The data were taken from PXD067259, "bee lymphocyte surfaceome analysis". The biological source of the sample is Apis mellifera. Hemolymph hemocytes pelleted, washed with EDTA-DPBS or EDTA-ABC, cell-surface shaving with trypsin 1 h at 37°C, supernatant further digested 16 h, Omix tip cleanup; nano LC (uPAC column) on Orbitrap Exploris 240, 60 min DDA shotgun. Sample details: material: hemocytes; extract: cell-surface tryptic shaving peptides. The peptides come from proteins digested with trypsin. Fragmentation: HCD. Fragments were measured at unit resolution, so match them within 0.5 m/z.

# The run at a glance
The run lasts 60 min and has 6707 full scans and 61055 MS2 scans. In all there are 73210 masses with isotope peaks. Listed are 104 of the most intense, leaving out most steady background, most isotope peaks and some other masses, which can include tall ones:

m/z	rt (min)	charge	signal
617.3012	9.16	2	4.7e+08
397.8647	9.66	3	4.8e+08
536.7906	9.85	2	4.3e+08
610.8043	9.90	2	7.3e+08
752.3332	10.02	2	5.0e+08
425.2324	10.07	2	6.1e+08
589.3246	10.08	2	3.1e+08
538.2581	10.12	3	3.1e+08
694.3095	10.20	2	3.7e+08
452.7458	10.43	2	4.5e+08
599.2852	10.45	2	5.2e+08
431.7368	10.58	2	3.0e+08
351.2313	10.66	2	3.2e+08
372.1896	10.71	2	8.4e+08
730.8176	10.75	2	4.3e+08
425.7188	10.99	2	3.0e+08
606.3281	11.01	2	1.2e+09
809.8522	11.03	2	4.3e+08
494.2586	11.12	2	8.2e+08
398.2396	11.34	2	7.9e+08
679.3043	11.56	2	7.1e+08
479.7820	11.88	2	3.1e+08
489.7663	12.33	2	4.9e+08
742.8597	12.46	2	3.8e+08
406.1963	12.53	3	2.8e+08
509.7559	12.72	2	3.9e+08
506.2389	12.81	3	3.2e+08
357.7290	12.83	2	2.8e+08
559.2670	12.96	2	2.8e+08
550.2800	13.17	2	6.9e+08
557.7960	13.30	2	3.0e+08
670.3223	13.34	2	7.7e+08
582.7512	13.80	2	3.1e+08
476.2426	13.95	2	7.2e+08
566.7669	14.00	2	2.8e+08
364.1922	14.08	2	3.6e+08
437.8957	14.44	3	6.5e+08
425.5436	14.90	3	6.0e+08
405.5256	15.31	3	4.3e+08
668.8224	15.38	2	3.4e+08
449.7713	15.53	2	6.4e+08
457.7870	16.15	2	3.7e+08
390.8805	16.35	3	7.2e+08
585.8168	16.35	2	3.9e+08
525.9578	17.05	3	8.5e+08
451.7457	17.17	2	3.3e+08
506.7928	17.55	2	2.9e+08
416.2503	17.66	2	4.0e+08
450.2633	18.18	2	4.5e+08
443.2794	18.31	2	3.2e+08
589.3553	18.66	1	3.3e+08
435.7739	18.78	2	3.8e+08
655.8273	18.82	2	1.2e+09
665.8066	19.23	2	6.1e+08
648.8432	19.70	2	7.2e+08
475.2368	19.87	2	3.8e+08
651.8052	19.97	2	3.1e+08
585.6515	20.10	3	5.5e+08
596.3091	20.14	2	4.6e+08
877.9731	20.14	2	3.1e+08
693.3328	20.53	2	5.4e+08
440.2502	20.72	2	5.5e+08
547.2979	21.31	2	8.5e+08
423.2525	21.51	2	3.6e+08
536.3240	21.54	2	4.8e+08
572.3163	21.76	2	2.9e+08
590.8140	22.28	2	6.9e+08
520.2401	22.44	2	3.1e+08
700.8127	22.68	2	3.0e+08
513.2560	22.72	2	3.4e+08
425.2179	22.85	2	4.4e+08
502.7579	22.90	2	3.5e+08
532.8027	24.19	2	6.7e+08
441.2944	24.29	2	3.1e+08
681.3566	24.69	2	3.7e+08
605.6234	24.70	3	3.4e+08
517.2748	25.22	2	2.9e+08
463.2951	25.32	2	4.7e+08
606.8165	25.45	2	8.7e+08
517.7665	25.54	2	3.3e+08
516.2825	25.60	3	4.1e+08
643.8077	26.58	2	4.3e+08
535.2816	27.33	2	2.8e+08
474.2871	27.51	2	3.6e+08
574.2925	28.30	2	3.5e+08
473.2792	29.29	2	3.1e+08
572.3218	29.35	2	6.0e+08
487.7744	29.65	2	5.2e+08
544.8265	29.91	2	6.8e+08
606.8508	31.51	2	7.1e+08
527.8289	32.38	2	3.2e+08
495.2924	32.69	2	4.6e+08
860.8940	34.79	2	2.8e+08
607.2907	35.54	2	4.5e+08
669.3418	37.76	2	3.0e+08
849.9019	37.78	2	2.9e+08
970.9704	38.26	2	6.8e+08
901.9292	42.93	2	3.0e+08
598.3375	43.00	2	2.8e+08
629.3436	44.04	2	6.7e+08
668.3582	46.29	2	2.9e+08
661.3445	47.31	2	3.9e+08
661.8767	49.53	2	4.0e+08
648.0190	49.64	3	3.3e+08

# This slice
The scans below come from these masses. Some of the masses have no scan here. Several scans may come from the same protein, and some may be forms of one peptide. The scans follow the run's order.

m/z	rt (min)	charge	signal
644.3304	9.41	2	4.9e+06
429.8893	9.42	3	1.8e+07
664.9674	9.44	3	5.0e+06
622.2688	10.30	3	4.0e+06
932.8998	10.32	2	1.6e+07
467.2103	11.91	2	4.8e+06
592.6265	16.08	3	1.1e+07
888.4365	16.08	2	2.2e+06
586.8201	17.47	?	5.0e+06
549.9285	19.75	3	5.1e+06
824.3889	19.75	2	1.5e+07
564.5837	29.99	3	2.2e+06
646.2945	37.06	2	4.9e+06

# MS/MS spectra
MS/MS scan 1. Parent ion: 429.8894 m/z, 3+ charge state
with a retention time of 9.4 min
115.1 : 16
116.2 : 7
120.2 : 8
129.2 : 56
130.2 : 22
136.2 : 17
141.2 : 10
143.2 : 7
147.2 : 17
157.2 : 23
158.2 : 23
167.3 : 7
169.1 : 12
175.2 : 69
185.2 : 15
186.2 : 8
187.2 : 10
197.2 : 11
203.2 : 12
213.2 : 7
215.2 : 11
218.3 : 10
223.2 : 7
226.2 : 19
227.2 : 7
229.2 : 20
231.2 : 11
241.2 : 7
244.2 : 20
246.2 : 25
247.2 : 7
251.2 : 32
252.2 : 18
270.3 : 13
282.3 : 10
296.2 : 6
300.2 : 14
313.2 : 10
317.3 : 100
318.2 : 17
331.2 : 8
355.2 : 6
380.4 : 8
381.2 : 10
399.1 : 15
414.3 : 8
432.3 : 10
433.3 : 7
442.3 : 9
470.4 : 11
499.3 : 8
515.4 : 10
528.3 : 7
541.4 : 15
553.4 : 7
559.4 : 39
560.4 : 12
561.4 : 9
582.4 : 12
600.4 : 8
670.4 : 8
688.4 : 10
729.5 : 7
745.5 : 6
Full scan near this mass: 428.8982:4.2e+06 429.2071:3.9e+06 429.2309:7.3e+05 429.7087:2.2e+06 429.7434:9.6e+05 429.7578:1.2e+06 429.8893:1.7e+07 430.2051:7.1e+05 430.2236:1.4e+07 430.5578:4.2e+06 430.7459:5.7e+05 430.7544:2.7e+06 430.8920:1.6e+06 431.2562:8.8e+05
Peak annotations: 175.2 [y1 +R] | 246.2 [y2 +A] | 317.3 [y3 +A] | 559.4 [y5 +EI] | 688.4 [y6 +E] | 203.2 [b2 +SD] | 331.2 [b3 +K] | 499.3 [b5 +PA] | 600.4 [b6 +T] | 729.5 [b7 +E] | 229.2 [y2-17] | 541.4 [y5-18] | 185.2 [b2-18] | 313.2 [b3-18] | 560.4 [y5 13C]
Potential peptides:
- SDKPATEEIAAR - 99%
Source protein: Zinc finger protein on ecdysone puffs isoform X1 (LOC408565, A0A7M7R4I6)

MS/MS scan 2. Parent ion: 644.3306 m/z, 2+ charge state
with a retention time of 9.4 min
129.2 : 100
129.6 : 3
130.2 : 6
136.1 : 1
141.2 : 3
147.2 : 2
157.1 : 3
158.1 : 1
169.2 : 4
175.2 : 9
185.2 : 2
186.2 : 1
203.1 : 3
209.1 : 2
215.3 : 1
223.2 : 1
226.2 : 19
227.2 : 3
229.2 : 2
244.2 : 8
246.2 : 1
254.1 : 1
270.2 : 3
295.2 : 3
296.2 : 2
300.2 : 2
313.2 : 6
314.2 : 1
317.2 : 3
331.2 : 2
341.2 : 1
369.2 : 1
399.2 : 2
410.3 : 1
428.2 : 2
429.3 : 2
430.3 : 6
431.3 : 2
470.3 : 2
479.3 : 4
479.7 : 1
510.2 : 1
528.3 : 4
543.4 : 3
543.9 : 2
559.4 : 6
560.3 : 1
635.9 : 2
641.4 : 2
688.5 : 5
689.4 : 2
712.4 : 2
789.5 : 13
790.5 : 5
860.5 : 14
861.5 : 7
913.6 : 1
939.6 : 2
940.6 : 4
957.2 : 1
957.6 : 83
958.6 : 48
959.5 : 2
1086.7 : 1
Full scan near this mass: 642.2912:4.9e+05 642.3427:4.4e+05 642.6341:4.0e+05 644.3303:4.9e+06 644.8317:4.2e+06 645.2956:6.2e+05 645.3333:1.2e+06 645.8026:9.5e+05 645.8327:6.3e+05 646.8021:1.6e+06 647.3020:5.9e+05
The same neutral mass as scan 1, in a different charge state and at about the same time. Recurring here: that scan's b2, b3, y3, y5 and y6.
Peak annotations: 317.2 [y3 +AAR] | 430.3 [y4 +I] | 559.4 [y5 +E] | 688.5 [y6 +E] | 789.5 [y7 +T] | 860.5 [y8 +A] | 957.6 [y9 +P] | 479.3 [y9^2] | 543.4 [y10^2 +K] | 203.1 [b2 +SD] | 331.2 [b3 +K] | 157.1 [y1-18] | 939.6 [y9-18] | 940.6 [y9-17] | 470.3 [y9-18^2] | 313.2 [b3-18] | 175.2 [y1 or a2] | 431.3 [y4 13C] | 560.3 [y5 13C] | 689.4 [y6 13C] | 790.5 [y7 13C] | 861.5 [y8 13C] | 958.6 [y9 13C]
Potential peptides:
- SDKPATEEIAAR - 99%
Source protein: Zinc finger protein on ecdysone puffs isoform X1 (LOC408565, A0A7M7R4I6)

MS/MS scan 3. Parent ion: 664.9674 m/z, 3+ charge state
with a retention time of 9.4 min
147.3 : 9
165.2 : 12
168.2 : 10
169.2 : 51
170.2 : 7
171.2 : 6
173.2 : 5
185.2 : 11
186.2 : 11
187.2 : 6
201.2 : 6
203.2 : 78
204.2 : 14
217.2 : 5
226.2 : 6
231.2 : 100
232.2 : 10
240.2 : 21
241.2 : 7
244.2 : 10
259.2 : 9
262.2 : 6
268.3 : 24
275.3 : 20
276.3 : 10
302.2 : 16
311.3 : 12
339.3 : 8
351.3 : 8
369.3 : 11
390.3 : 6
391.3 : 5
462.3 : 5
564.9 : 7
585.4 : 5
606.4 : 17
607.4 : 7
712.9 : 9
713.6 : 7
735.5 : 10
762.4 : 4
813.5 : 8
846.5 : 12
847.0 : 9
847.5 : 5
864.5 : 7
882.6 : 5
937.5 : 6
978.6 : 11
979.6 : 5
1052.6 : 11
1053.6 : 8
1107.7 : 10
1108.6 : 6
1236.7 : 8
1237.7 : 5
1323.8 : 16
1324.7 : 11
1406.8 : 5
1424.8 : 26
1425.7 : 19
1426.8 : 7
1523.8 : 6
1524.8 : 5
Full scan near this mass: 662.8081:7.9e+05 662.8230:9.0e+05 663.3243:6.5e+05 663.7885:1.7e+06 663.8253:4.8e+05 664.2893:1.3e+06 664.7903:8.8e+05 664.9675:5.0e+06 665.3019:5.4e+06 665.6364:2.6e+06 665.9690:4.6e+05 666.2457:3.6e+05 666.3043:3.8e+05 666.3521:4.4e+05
Peak annotations: 147.3 [y1 +K] | 275.3 [y2 +K] | 390.3 [y3 +D] | 606.4 [y5 +SE] | 735.5 [y6 +E] | 864.5 [y7 +E] | 978.6 [y8 +N] | 1107.7 [y9 +E] | 1236.7 [y10 +E] | 1323.8 [y11 +S] | 1424.8 [y12 +T] | 712.9 [y12^2] | 1523.8 [y13 +V] | 762.4 [y13^2] | 231.2 [b2 +TE] | 302.2 [b3 +A] | 1406.8 [y12-18] | 937.5 [y17-18^2] | 203.2 [a2] | 846.5 [y15^2 or y7-18] | 607.4 [y5 13C] | 979.6 [y8 13C] | 1108.6 [y9 13C] | 1237.7 [y10 13C] | 1324.7 [y11 13C] | 1425.7 [y12 13C] | 1524.8 [y13 13C]
Potential peptides:
- TEAPAVTSEENEESEDKK - 99%
Source protein: Zinc finger protein on ecdysone puffs isoform X1 (LOC408565, A0A7M7R4I6)

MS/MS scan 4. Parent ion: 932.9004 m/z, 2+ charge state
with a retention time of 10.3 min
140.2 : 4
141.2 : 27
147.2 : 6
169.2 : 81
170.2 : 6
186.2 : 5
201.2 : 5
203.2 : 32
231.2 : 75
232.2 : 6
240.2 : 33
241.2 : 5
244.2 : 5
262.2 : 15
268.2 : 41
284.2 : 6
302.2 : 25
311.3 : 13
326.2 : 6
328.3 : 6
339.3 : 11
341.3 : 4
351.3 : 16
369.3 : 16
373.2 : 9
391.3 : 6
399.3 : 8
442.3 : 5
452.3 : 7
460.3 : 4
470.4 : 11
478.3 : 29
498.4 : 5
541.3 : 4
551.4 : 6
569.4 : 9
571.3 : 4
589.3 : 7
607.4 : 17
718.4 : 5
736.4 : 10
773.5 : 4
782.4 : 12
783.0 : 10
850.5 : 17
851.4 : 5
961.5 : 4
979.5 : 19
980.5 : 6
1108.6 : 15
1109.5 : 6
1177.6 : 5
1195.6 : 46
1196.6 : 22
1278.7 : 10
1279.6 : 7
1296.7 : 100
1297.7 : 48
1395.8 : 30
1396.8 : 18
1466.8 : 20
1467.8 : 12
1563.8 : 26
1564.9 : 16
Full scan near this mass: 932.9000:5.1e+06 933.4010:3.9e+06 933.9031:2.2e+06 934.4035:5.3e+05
Compared with scan 3, the neutral mass is about 128.09 Da lighter. The peaks in common include that scan's b2, b3 and y1. Moved by the same mass: that scan's y3 to 262.2 (y2 here), y5 to 478.3 (y4 here), y6 to 607.4 (y5 here), y7 to 736.4 (y6 here), y8 to 850.5 (y7 here).
Peak annotations: 147.2 [y1 +K] | 262.2 [y2 +D] | 391.3 [y3 +E] | 478.3 [y4 +S] | 607.4 [y5 +E] | 736.4 [y6 +E] | 850.5 [y7 +N] | 979.5 [y8 +E] | 1108.6 [y9 +E] | 1195.6 [y10 +S] | 1296.7 [y11 +T] | 1395.8 [y12 +V] | 1466.8 [y13 +A] | 1563.8 [y14 +P] | 782.4 [y14^2] | 231.2 [b2 +TE] | 302.2 [b3 +A] | 399.3 [b4 +P] | 470.4 [b5 +A] | 569.4 [b6 +V] | 244.2 [y2-18] | 373.2 [y3-18] | 460.3 [y4-18] | 718.4 [y6-18] | 961.5 [y8-18] | 1177.6 [y10-18] | 1278.7 [y11-18] | 773.5 [y14-18^2] | 284.2 [b3-18] | 452.3 [b5-18] | 551.4 [b6-18] | 203.2 [a2] | 442.3 [a5] | 541.3 [a6] | 851.4 [y7 13C] | 980.5 [y8 13C] | 1109.5 [y9 13C] | 1196.6 [y10 13C] | 1297.7 [y11 13C] | 1396.8 [y12 13C] | 1467.8 [y13 13C] | 1564.9 [y14 13C]
Potential peptides:
- TEAPAVTSEENEESEDK - 99%
Source protein: Zinc finger protein on ecdysone puffs isoform X1 (LOC408565, A0A7M7R4I6)

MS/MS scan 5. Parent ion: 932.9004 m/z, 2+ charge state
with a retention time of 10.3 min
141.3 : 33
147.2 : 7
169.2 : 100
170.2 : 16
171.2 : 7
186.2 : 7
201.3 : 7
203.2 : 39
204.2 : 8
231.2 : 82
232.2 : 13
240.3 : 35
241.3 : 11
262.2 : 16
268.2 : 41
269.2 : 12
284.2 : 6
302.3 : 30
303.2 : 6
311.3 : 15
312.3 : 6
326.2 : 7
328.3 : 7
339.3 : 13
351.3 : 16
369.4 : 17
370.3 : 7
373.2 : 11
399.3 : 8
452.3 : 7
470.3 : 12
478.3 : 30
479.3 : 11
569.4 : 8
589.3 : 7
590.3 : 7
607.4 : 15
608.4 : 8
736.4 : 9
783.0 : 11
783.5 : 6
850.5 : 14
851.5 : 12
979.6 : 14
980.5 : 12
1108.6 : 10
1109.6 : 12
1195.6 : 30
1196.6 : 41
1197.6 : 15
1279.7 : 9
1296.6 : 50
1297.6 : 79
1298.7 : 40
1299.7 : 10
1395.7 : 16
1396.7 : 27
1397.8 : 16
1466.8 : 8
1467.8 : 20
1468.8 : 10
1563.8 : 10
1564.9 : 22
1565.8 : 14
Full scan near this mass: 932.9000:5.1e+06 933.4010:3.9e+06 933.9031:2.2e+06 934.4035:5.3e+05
The same precursor as scan 4 and at about the same time. Shared peaks include scan 4's y7, y8, y9, y10, y11, y12, y13 and y14.
Peak annotations: 147.2 [y1 +K] | 262.2 [y2 +D] | 478.3 [y4 +SE] | 607.4 [y5 +E] | 736.4 [y6 +E] | 850.5 [y7 +N] | 979.6 [y8 +E] | 1108.6 [y9 +E] | 1195.6 [y10 +S] | 1296.6 [y11 +T] | 1395.7 [y12 +V] | 1466.8 [y13 +A] | 1563.8 [y14 +P] | 231.2 [b2 +TE] | 302.3 [b3 +A] | 399.3 [b4 +P] | 470.3 [b5 +A] | 569.4 [b6 +V] | 373.2 [y3-18] | 1279.7 [y11-17] | 284.2 [b3-18] | 452.3 [b5-18] | 203.2 [a2] | 479.3 [y4 13C]
Potential peptides:
- TEAPAVTSEENEESEDK - 99%
Source protein: Zinc finger protein on ecdysone puffs isoform X1 (LOC408565, A0A7M7R4I6)

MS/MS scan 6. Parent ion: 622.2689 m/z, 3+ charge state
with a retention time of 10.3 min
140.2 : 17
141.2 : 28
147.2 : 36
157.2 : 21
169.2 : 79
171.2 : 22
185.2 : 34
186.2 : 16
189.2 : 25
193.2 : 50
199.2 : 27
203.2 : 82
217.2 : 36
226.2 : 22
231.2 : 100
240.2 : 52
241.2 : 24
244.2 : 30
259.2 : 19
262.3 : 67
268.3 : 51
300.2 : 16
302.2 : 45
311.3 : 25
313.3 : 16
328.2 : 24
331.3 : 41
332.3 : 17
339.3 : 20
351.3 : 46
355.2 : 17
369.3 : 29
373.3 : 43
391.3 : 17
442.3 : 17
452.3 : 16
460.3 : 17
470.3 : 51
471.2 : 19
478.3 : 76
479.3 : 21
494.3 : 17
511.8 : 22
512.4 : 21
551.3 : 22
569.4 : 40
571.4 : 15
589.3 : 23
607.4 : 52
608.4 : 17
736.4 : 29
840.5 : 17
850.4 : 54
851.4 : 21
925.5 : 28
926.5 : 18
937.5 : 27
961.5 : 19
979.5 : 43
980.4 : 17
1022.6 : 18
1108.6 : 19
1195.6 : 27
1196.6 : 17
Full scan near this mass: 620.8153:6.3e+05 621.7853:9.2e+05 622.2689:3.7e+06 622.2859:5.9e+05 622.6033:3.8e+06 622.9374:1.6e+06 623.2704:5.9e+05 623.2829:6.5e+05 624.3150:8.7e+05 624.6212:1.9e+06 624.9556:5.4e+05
Same neutral mass as scan 4, in a different charge state and at about the same time. Recurring here: that scan's y3, y4, y5, y6, y7, y8, y9 and y10.
Peak annotations: 147.2 [y1 +K] | 262.3 [y2 +D] | 391.3 [y3 +E] | 478.3 [y4 +S] | 607.4 [y5 +E] | 736.4 [y6 +E] | 850.4 [y7 +N] | 979.5 [y8 +E] | 1108.6 [y9 +E] | 1195.6 [y10 +S] | 231.2 [b2 +TE] | 302.2 [b3 +A] | 470.3 [b5 +PA] | 569.4 [b6 +V] | 460.3 [y4-18] | 961.5 [y8-18] | 452.3 [b5-18] | 551.3 [b6-18] | 203.2 [a2] | 442.3 [a5] | 589.3 [y5-18 or y10-18^2] | 471.2 [b5 13C] | 479.3 [y4 13C] | 608.4 [y5 13C] | 851.4 [y7 13C] | 980.4 [y8 13C] | 1196.6 [y10 13C]
Potential peptides:
- TEAPAVTSEENEESEDK - 99%
Source protein: Zinc finger protein on ecdysone puffs isoform X1 (LOC408565, A0A7M7R4I6)

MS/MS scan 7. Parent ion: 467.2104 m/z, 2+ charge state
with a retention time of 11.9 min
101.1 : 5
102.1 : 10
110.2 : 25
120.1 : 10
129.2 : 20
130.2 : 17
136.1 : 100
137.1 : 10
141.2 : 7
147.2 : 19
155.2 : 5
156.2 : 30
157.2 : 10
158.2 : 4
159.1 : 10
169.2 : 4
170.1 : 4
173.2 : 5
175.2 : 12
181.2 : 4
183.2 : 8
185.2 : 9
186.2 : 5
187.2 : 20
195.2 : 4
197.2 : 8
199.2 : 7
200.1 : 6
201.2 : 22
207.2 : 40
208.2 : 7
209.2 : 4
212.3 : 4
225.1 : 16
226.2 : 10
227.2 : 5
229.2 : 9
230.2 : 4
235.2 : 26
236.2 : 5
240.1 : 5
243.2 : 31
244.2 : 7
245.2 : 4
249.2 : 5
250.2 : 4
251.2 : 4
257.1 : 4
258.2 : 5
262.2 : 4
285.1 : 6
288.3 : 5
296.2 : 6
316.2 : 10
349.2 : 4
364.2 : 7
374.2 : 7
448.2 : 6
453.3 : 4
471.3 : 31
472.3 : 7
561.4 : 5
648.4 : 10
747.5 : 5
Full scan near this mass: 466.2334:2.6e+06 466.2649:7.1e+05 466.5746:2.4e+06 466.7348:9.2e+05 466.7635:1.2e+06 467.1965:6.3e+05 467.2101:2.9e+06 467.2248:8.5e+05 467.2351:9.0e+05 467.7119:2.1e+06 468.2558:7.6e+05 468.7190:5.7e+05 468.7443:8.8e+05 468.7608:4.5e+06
Peak annotations: 156.2 [y1 +H] | 243.2 [y2 +S] | 374.2 [y3 +M] | 471.3 [y4 +P] | 235.2 [b2 +YA] | 364.2 [b3 +E] | 225.1 [y2-18] | 453.3 [y4-18] | 207.2 [a2] | 110.2 [Imm-H] | 472.3 [y4 13C]
Potential peptides:
- YAEVPMSH - 99%
Source protein: Zinc finger protein on ecdysone puffs isoform X1 (LOC408565, A0A7M7R4I6)

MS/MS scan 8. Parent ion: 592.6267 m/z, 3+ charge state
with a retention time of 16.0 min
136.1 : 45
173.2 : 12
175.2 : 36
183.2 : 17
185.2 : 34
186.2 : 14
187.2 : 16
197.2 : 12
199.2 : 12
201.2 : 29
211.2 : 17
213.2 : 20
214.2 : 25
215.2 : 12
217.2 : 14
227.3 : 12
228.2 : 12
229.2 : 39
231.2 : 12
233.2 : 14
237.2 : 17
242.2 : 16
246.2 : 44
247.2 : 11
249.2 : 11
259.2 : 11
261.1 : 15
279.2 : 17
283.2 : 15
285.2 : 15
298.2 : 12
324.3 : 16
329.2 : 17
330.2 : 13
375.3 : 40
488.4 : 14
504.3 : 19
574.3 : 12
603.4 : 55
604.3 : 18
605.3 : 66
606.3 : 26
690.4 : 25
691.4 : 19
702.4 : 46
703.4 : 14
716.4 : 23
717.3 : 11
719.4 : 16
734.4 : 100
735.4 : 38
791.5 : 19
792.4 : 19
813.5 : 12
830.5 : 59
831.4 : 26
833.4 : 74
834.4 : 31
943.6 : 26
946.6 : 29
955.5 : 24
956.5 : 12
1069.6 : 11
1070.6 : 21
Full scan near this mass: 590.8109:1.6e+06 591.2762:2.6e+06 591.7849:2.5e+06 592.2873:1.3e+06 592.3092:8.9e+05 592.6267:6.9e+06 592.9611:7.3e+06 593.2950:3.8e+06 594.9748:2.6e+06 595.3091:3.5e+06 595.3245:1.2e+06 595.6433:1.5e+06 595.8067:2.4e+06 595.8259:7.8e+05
Peak annotations: 175.2 [y1 +R] | 246.2 [y2 +A] | 375.3 [y3 +E] | 504.3 [y4 +E] | 605.3 [y5 +T] | 734.4 [y6 +E] | 833.4 [y7 +V] | 946.6 [y8 +I] | 488.4 [b4] | 603.4 [b5 +D] | 702.4 [b6 +V] | 830.5 [b7 +Q] | 943.6 [b8 +I] | 228.2 [y2-18] | 229.2 [y2-17] | 716.4 [y6-18] | 604.3 [b5 13C] | 606.3 [y5 13C] | 703.4 [b6 13C] | 717.3 [y6-18 13C] | 735.4 [y6 13C] | 831.4 [b7 13C] | 834.4 [y7 13C]
Potential peptides:
- KETEDVQIVETEEAR - 99%
Source protein: Zinc finger protein on ecdysone puffs isoform X1 (LOC408565, A0A7M7R4I6)

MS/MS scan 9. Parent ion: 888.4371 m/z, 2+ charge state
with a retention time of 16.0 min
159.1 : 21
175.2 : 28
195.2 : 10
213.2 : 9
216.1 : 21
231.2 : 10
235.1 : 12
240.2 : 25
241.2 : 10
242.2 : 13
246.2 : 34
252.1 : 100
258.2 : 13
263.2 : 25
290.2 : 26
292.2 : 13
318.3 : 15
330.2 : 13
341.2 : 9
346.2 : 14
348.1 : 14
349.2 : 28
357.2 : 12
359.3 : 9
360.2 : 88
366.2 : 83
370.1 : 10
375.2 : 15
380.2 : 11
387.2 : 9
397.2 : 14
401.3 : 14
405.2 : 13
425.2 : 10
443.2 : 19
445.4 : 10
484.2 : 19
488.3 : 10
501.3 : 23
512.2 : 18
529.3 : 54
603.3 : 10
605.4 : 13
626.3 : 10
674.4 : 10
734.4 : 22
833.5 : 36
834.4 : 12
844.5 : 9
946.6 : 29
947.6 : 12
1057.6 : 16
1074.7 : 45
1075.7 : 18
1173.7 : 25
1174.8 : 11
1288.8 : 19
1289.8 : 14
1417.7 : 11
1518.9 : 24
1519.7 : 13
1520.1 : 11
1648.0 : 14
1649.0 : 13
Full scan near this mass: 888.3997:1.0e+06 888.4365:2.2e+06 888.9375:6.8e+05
Same neutral mass as scan 8, at another charge and at about the same time. The peaks in common include scan 8's b5, y1, y2, y3, y5, y6, y7 and y8.
Peak annotations: 175.2 [y1 +R] | 246.2 [y2 +A] | 375.2 [y3 +E] | 605.4 [y5 +TE] | 734.4 [y6 +E] | 833.5 [y7 +V] | 946.6 [y8 +I] | 1074.7 [y9 +Q] | 1173.7 [y10 +V] | 1288.8 [y11 +D] | 1417.7 [y12 +E] | 1518.9 [y13 +T] | 1648.0 [y14 +E] | 258.2 [b2 +KE] | 359.3 [b3 +T] | 488.3 [b4 +E] | 603.3 [b5 +D] | 357.2 [y3-18] | 1057.6 [y9-17] | 240.2 [b2-18] | 341.2 [b3-18] | 674.4 [a6] | 834.4 [y7 13C] | 947.6 [y8 13C] | 1075.7 [y9 13C] | 1174.8 [y10 13C] | 1289.8 [y11 13C] | 1519.7 [y13 13C] | 1649.0 [y14 13C]
Potential peptides:
- KETEDVQIVETEEAR - 99%
Source protein: Zinc finger protein on ecdysone puffs isoform X1 (LOC408565, A0A7M7R4I6)

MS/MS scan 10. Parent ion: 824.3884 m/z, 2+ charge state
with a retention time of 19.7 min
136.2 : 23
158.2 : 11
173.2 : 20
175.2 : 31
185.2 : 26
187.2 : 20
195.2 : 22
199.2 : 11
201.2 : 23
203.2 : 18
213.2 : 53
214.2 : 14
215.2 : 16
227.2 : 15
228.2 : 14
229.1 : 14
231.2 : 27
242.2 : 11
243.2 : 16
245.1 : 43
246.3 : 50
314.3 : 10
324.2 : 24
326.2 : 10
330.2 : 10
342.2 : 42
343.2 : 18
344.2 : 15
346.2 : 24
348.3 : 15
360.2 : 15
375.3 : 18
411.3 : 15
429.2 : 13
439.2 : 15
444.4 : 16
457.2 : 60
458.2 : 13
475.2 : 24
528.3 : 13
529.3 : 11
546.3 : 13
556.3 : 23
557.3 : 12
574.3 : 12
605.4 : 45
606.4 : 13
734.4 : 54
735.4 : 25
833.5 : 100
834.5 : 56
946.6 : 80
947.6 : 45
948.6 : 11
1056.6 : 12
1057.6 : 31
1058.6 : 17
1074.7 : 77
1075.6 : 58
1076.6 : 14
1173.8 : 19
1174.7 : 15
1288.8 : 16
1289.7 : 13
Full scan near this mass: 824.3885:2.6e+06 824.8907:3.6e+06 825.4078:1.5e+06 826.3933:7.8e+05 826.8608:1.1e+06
Relative to scan 8, the neutral mass is about 128.10 Da lighter. Recurring here: scan 8's y1, y2, y3, y5, y6, y7 and y8. Moved by the same mass: that scan's b4 to 360.2 (b3 here), b5 to 475.2 (b4 here), b6 to 574.3 (b5 here).
Peak annotations: 175.2 [y1 +R] | 246.3 [y2 +A] | 375.3 [y3 +E] | 605.4 [y5 +TE] | 734.4 [y6 +E] | 833.5 [y7 +V] | 946.6 [y8 +I] | 1074.7 [y9 +Q] | 1173.8 [y10 +V] | 1288.8 [y11 +D] | 231.2 [b2 +ET] | 360.2 [b3 +E] | 475.2 [b4 +D] | 574.3 [b5 +V] | 158.2 [y1-17] | 1056.6 [y9-18] | 1057.6 [y9-17] | 213.2 [b2-18] | 342.2 [b3-18] | 457.2 [b4-18] | 556.3 [b5-18] | 203.2 [a2] | 546.3 [a5] | 458.2 [b4-18 13C] | 606.4 [y5 13C] | 735.4 [y6 13C] | 834.5 [y7 13C] | 947.6 [y8 13C] | 1058.6 [y9-17 13C] | 1075.6 [y9 13C] | 1174.7 [y10 13C] | 1289.7 [y11 13C]
Potential peptides:
- ETEDVQIVETEEAR - 99%
Source protein: Zinc finger protein on ecdysone puffs isoform X1 (LOC408565, A0A7M7R4I6)

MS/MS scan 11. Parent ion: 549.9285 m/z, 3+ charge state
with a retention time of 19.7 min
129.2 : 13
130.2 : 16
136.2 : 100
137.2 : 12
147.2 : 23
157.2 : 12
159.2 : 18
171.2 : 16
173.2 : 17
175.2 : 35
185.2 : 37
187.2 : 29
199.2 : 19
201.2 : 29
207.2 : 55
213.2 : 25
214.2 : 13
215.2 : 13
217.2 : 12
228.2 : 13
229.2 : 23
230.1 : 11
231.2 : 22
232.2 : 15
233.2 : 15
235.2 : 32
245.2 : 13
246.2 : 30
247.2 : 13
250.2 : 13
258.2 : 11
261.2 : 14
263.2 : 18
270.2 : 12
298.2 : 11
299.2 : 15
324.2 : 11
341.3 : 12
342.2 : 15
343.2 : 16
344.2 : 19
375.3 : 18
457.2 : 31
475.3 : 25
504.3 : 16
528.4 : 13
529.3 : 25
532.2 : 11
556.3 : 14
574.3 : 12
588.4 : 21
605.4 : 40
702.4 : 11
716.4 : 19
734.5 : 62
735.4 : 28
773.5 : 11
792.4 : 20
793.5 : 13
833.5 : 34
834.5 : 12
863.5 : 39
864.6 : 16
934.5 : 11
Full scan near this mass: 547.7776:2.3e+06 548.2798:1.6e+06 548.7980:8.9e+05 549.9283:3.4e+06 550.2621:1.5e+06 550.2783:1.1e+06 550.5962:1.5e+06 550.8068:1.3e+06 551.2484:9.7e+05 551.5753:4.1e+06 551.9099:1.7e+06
Same neutral mass as scan 10, in a different charge state and at about the same time. Recurring here: scan 10's b4, b5, y1, y2, y3, y5, y6 and y7.
Peak annotations: 175.2 [y1 +R] | 246.2 [y2 +A] | 375.3 [y3 +E] | 504.3 [y4 +E] | 605.4 [y5 +T] | 734.5 [y6 +E] | 833.5 [y7 +V] | 231.2 [b2 +ET] | 475.3 [b4 +ED] | 574.3 [b5 +V] | 702.4 [b6 +Q] | 157.2 [y1-18] | 228.2 [y2-18] | 229.2 [y2-17] | 716.4 [y6-18] | 213.2 [b2-18] | 342.2 [b3-18] | 556.3 [b5-18] | 735.4 [y6 13C] | 834.5 [y7 13C]
Potential peptides:
- ETEDVQIVETEEAR - 99%
Source protein: Zinc finger protein on ecdysone puffs isoform X1 (LOC408565, A0A7M7R4I6)

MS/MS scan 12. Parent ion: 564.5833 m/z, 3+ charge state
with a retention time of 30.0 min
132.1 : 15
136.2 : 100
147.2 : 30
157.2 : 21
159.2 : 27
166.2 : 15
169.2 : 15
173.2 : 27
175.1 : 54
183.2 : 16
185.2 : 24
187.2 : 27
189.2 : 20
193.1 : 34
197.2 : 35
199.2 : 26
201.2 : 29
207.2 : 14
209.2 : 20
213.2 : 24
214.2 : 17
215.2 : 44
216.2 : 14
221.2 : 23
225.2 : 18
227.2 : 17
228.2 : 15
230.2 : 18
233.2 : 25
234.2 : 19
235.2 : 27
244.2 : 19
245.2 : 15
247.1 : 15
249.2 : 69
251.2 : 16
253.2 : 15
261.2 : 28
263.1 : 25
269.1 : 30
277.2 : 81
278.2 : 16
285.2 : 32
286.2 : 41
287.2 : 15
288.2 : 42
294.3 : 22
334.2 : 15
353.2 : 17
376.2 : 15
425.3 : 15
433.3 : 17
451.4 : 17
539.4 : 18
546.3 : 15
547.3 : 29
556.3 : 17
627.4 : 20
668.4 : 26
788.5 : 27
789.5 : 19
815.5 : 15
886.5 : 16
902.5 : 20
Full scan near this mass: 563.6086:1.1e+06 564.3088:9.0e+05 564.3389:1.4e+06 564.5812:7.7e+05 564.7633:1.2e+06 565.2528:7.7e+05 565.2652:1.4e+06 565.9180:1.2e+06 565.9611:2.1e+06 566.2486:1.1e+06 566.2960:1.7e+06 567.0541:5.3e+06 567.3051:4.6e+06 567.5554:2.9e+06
Peak annotations: 175.1 [y1 +R] | 288.2 [y2 +L] | 425.3 [y3 +H] | 539.4 [y4 +N] | 668.4 [y5 +E] | 815.5 [y6 +F] | 902.5 [y7 +S] | 269.1 [b2 +HM] | 627.4 [b5 +WDG] | 157.2 [y1-18] | 251.2 [b2-18] | 136.2 [Imm-Y] | 159.2 [Imm-W]
Potential peptides:
- HMWDGYSFENHLR - 99%
Source protein: Zinc finger protein on ecdysone puffs isoform X1 (LOC408565, A0A7M7R4I6)

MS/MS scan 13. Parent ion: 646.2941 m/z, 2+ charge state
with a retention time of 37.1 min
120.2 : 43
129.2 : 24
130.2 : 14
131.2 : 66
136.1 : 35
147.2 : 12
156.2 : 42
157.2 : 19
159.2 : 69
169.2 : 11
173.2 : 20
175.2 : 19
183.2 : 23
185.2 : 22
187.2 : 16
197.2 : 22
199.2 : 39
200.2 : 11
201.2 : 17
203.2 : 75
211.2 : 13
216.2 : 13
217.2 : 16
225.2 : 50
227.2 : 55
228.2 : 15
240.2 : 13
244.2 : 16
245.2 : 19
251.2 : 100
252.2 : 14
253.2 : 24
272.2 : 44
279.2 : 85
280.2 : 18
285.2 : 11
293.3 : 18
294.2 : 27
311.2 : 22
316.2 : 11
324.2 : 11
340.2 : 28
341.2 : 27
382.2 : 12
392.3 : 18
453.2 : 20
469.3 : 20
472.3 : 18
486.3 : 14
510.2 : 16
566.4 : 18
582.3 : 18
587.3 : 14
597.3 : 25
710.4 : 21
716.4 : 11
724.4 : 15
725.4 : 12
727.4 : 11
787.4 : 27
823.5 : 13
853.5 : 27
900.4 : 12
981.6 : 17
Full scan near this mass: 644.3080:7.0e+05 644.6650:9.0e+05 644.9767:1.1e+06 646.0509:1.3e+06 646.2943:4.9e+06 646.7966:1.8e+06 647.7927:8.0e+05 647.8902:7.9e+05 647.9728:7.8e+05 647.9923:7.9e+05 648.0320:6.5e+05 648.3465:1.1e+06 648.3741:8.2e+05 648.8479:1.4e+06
Peak annotations: 156.2 [y1 +H] | 227.2 [y2 +A] | 341.2 [y3 +N] | 472.3 [y4 +M] | 587.3 [y5 +D] | 294.2 [y5^2] | 716.4 [y6 +E] | 787.4 [y7 +A] | 900.4 [y8 +L] | 279.2 [b2 +FM] | 392.3 [b3 +L] | 324.2 [y3-17] | 251.2 [a2]
Potential peptides:
- FMLLAEDMNAH - 99%
Source protein: Zinc finger protein on ecdysone puffs isoform X1 (LOC408565, A0A7M7R4I6)

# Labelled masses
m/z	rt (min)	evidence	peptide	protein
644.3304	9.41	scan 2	SDKPATEEIAAR	Zinc finger protein on ecdysone puffs isoform X1 (A0A7M7R4I6)
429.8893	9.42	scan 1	SDKPATEEIAAR	Zinc finger protein on ecdysone puffs isoform X1 (A0A7M7R4I6)
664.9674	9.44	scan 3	TEAPAVTSEENEESEDKK	Zinc finger protein on ecdysone puffs isoform X1 (A0A7M7R4I6)
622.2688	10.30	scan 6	TEAPAVTSEENEESEDK	Zinc finger protein on ecdysone puffs isoform X1 (A0A7M7R4I6)
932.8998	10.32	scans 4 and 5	TEAPAVTSEENEESEDK	Zinc finger protein on ecdysone puffs isoform X1 (A0A7M7R4I6)
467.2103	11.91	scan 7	YAEVPMSH	Zinc finger protein on ecdysone puffs isoform X1 (A0A7M7R4I6)
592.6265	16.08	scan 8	KETEDVQIVETEEAR	Zinc finger protein on ecdysone puffs isoform X1 (A0A7M7R4I6)
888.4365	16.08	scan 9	KETEDVQIVETEEAR	Zinc finger protein on ecdysone puffs isoform X1 (A0A7M7R4I6)
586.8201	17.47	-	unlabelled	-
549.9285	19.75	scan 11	ETEDVQIVETEEAR	Zinc finger protein on ecdysone puffs isoform X1 (A0A7M7R4I6)
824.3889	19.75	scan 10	ETEDVQIVETEEAR	Zinc finger protein on ecdysone puffs isoform X1 (A0A7M7R4I6)
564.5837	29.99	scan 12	HMWDGYSFENHLR	Zinc finger protein on ecdysone puffs isoform X1 (A0A7M7R4I6)
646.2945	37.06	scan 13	FMLLAEDMNAH	Zinc finger protein on ecdysone puffs isoform X1 (A0A7M7R4I6)

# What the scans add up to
- Scans 1, 2, 3, 4, 5, 6, 7, 8, 9, 10, 11, 12 and 13: 8 peptides of Zinc finger protein on ecdysone puffs isoform X1 (LOC408565, A0A7M7R4I6). These scans cover residues 234-251, 259-273, 284-295, 320-327, 336-348 and 559-569 of its 760 residues.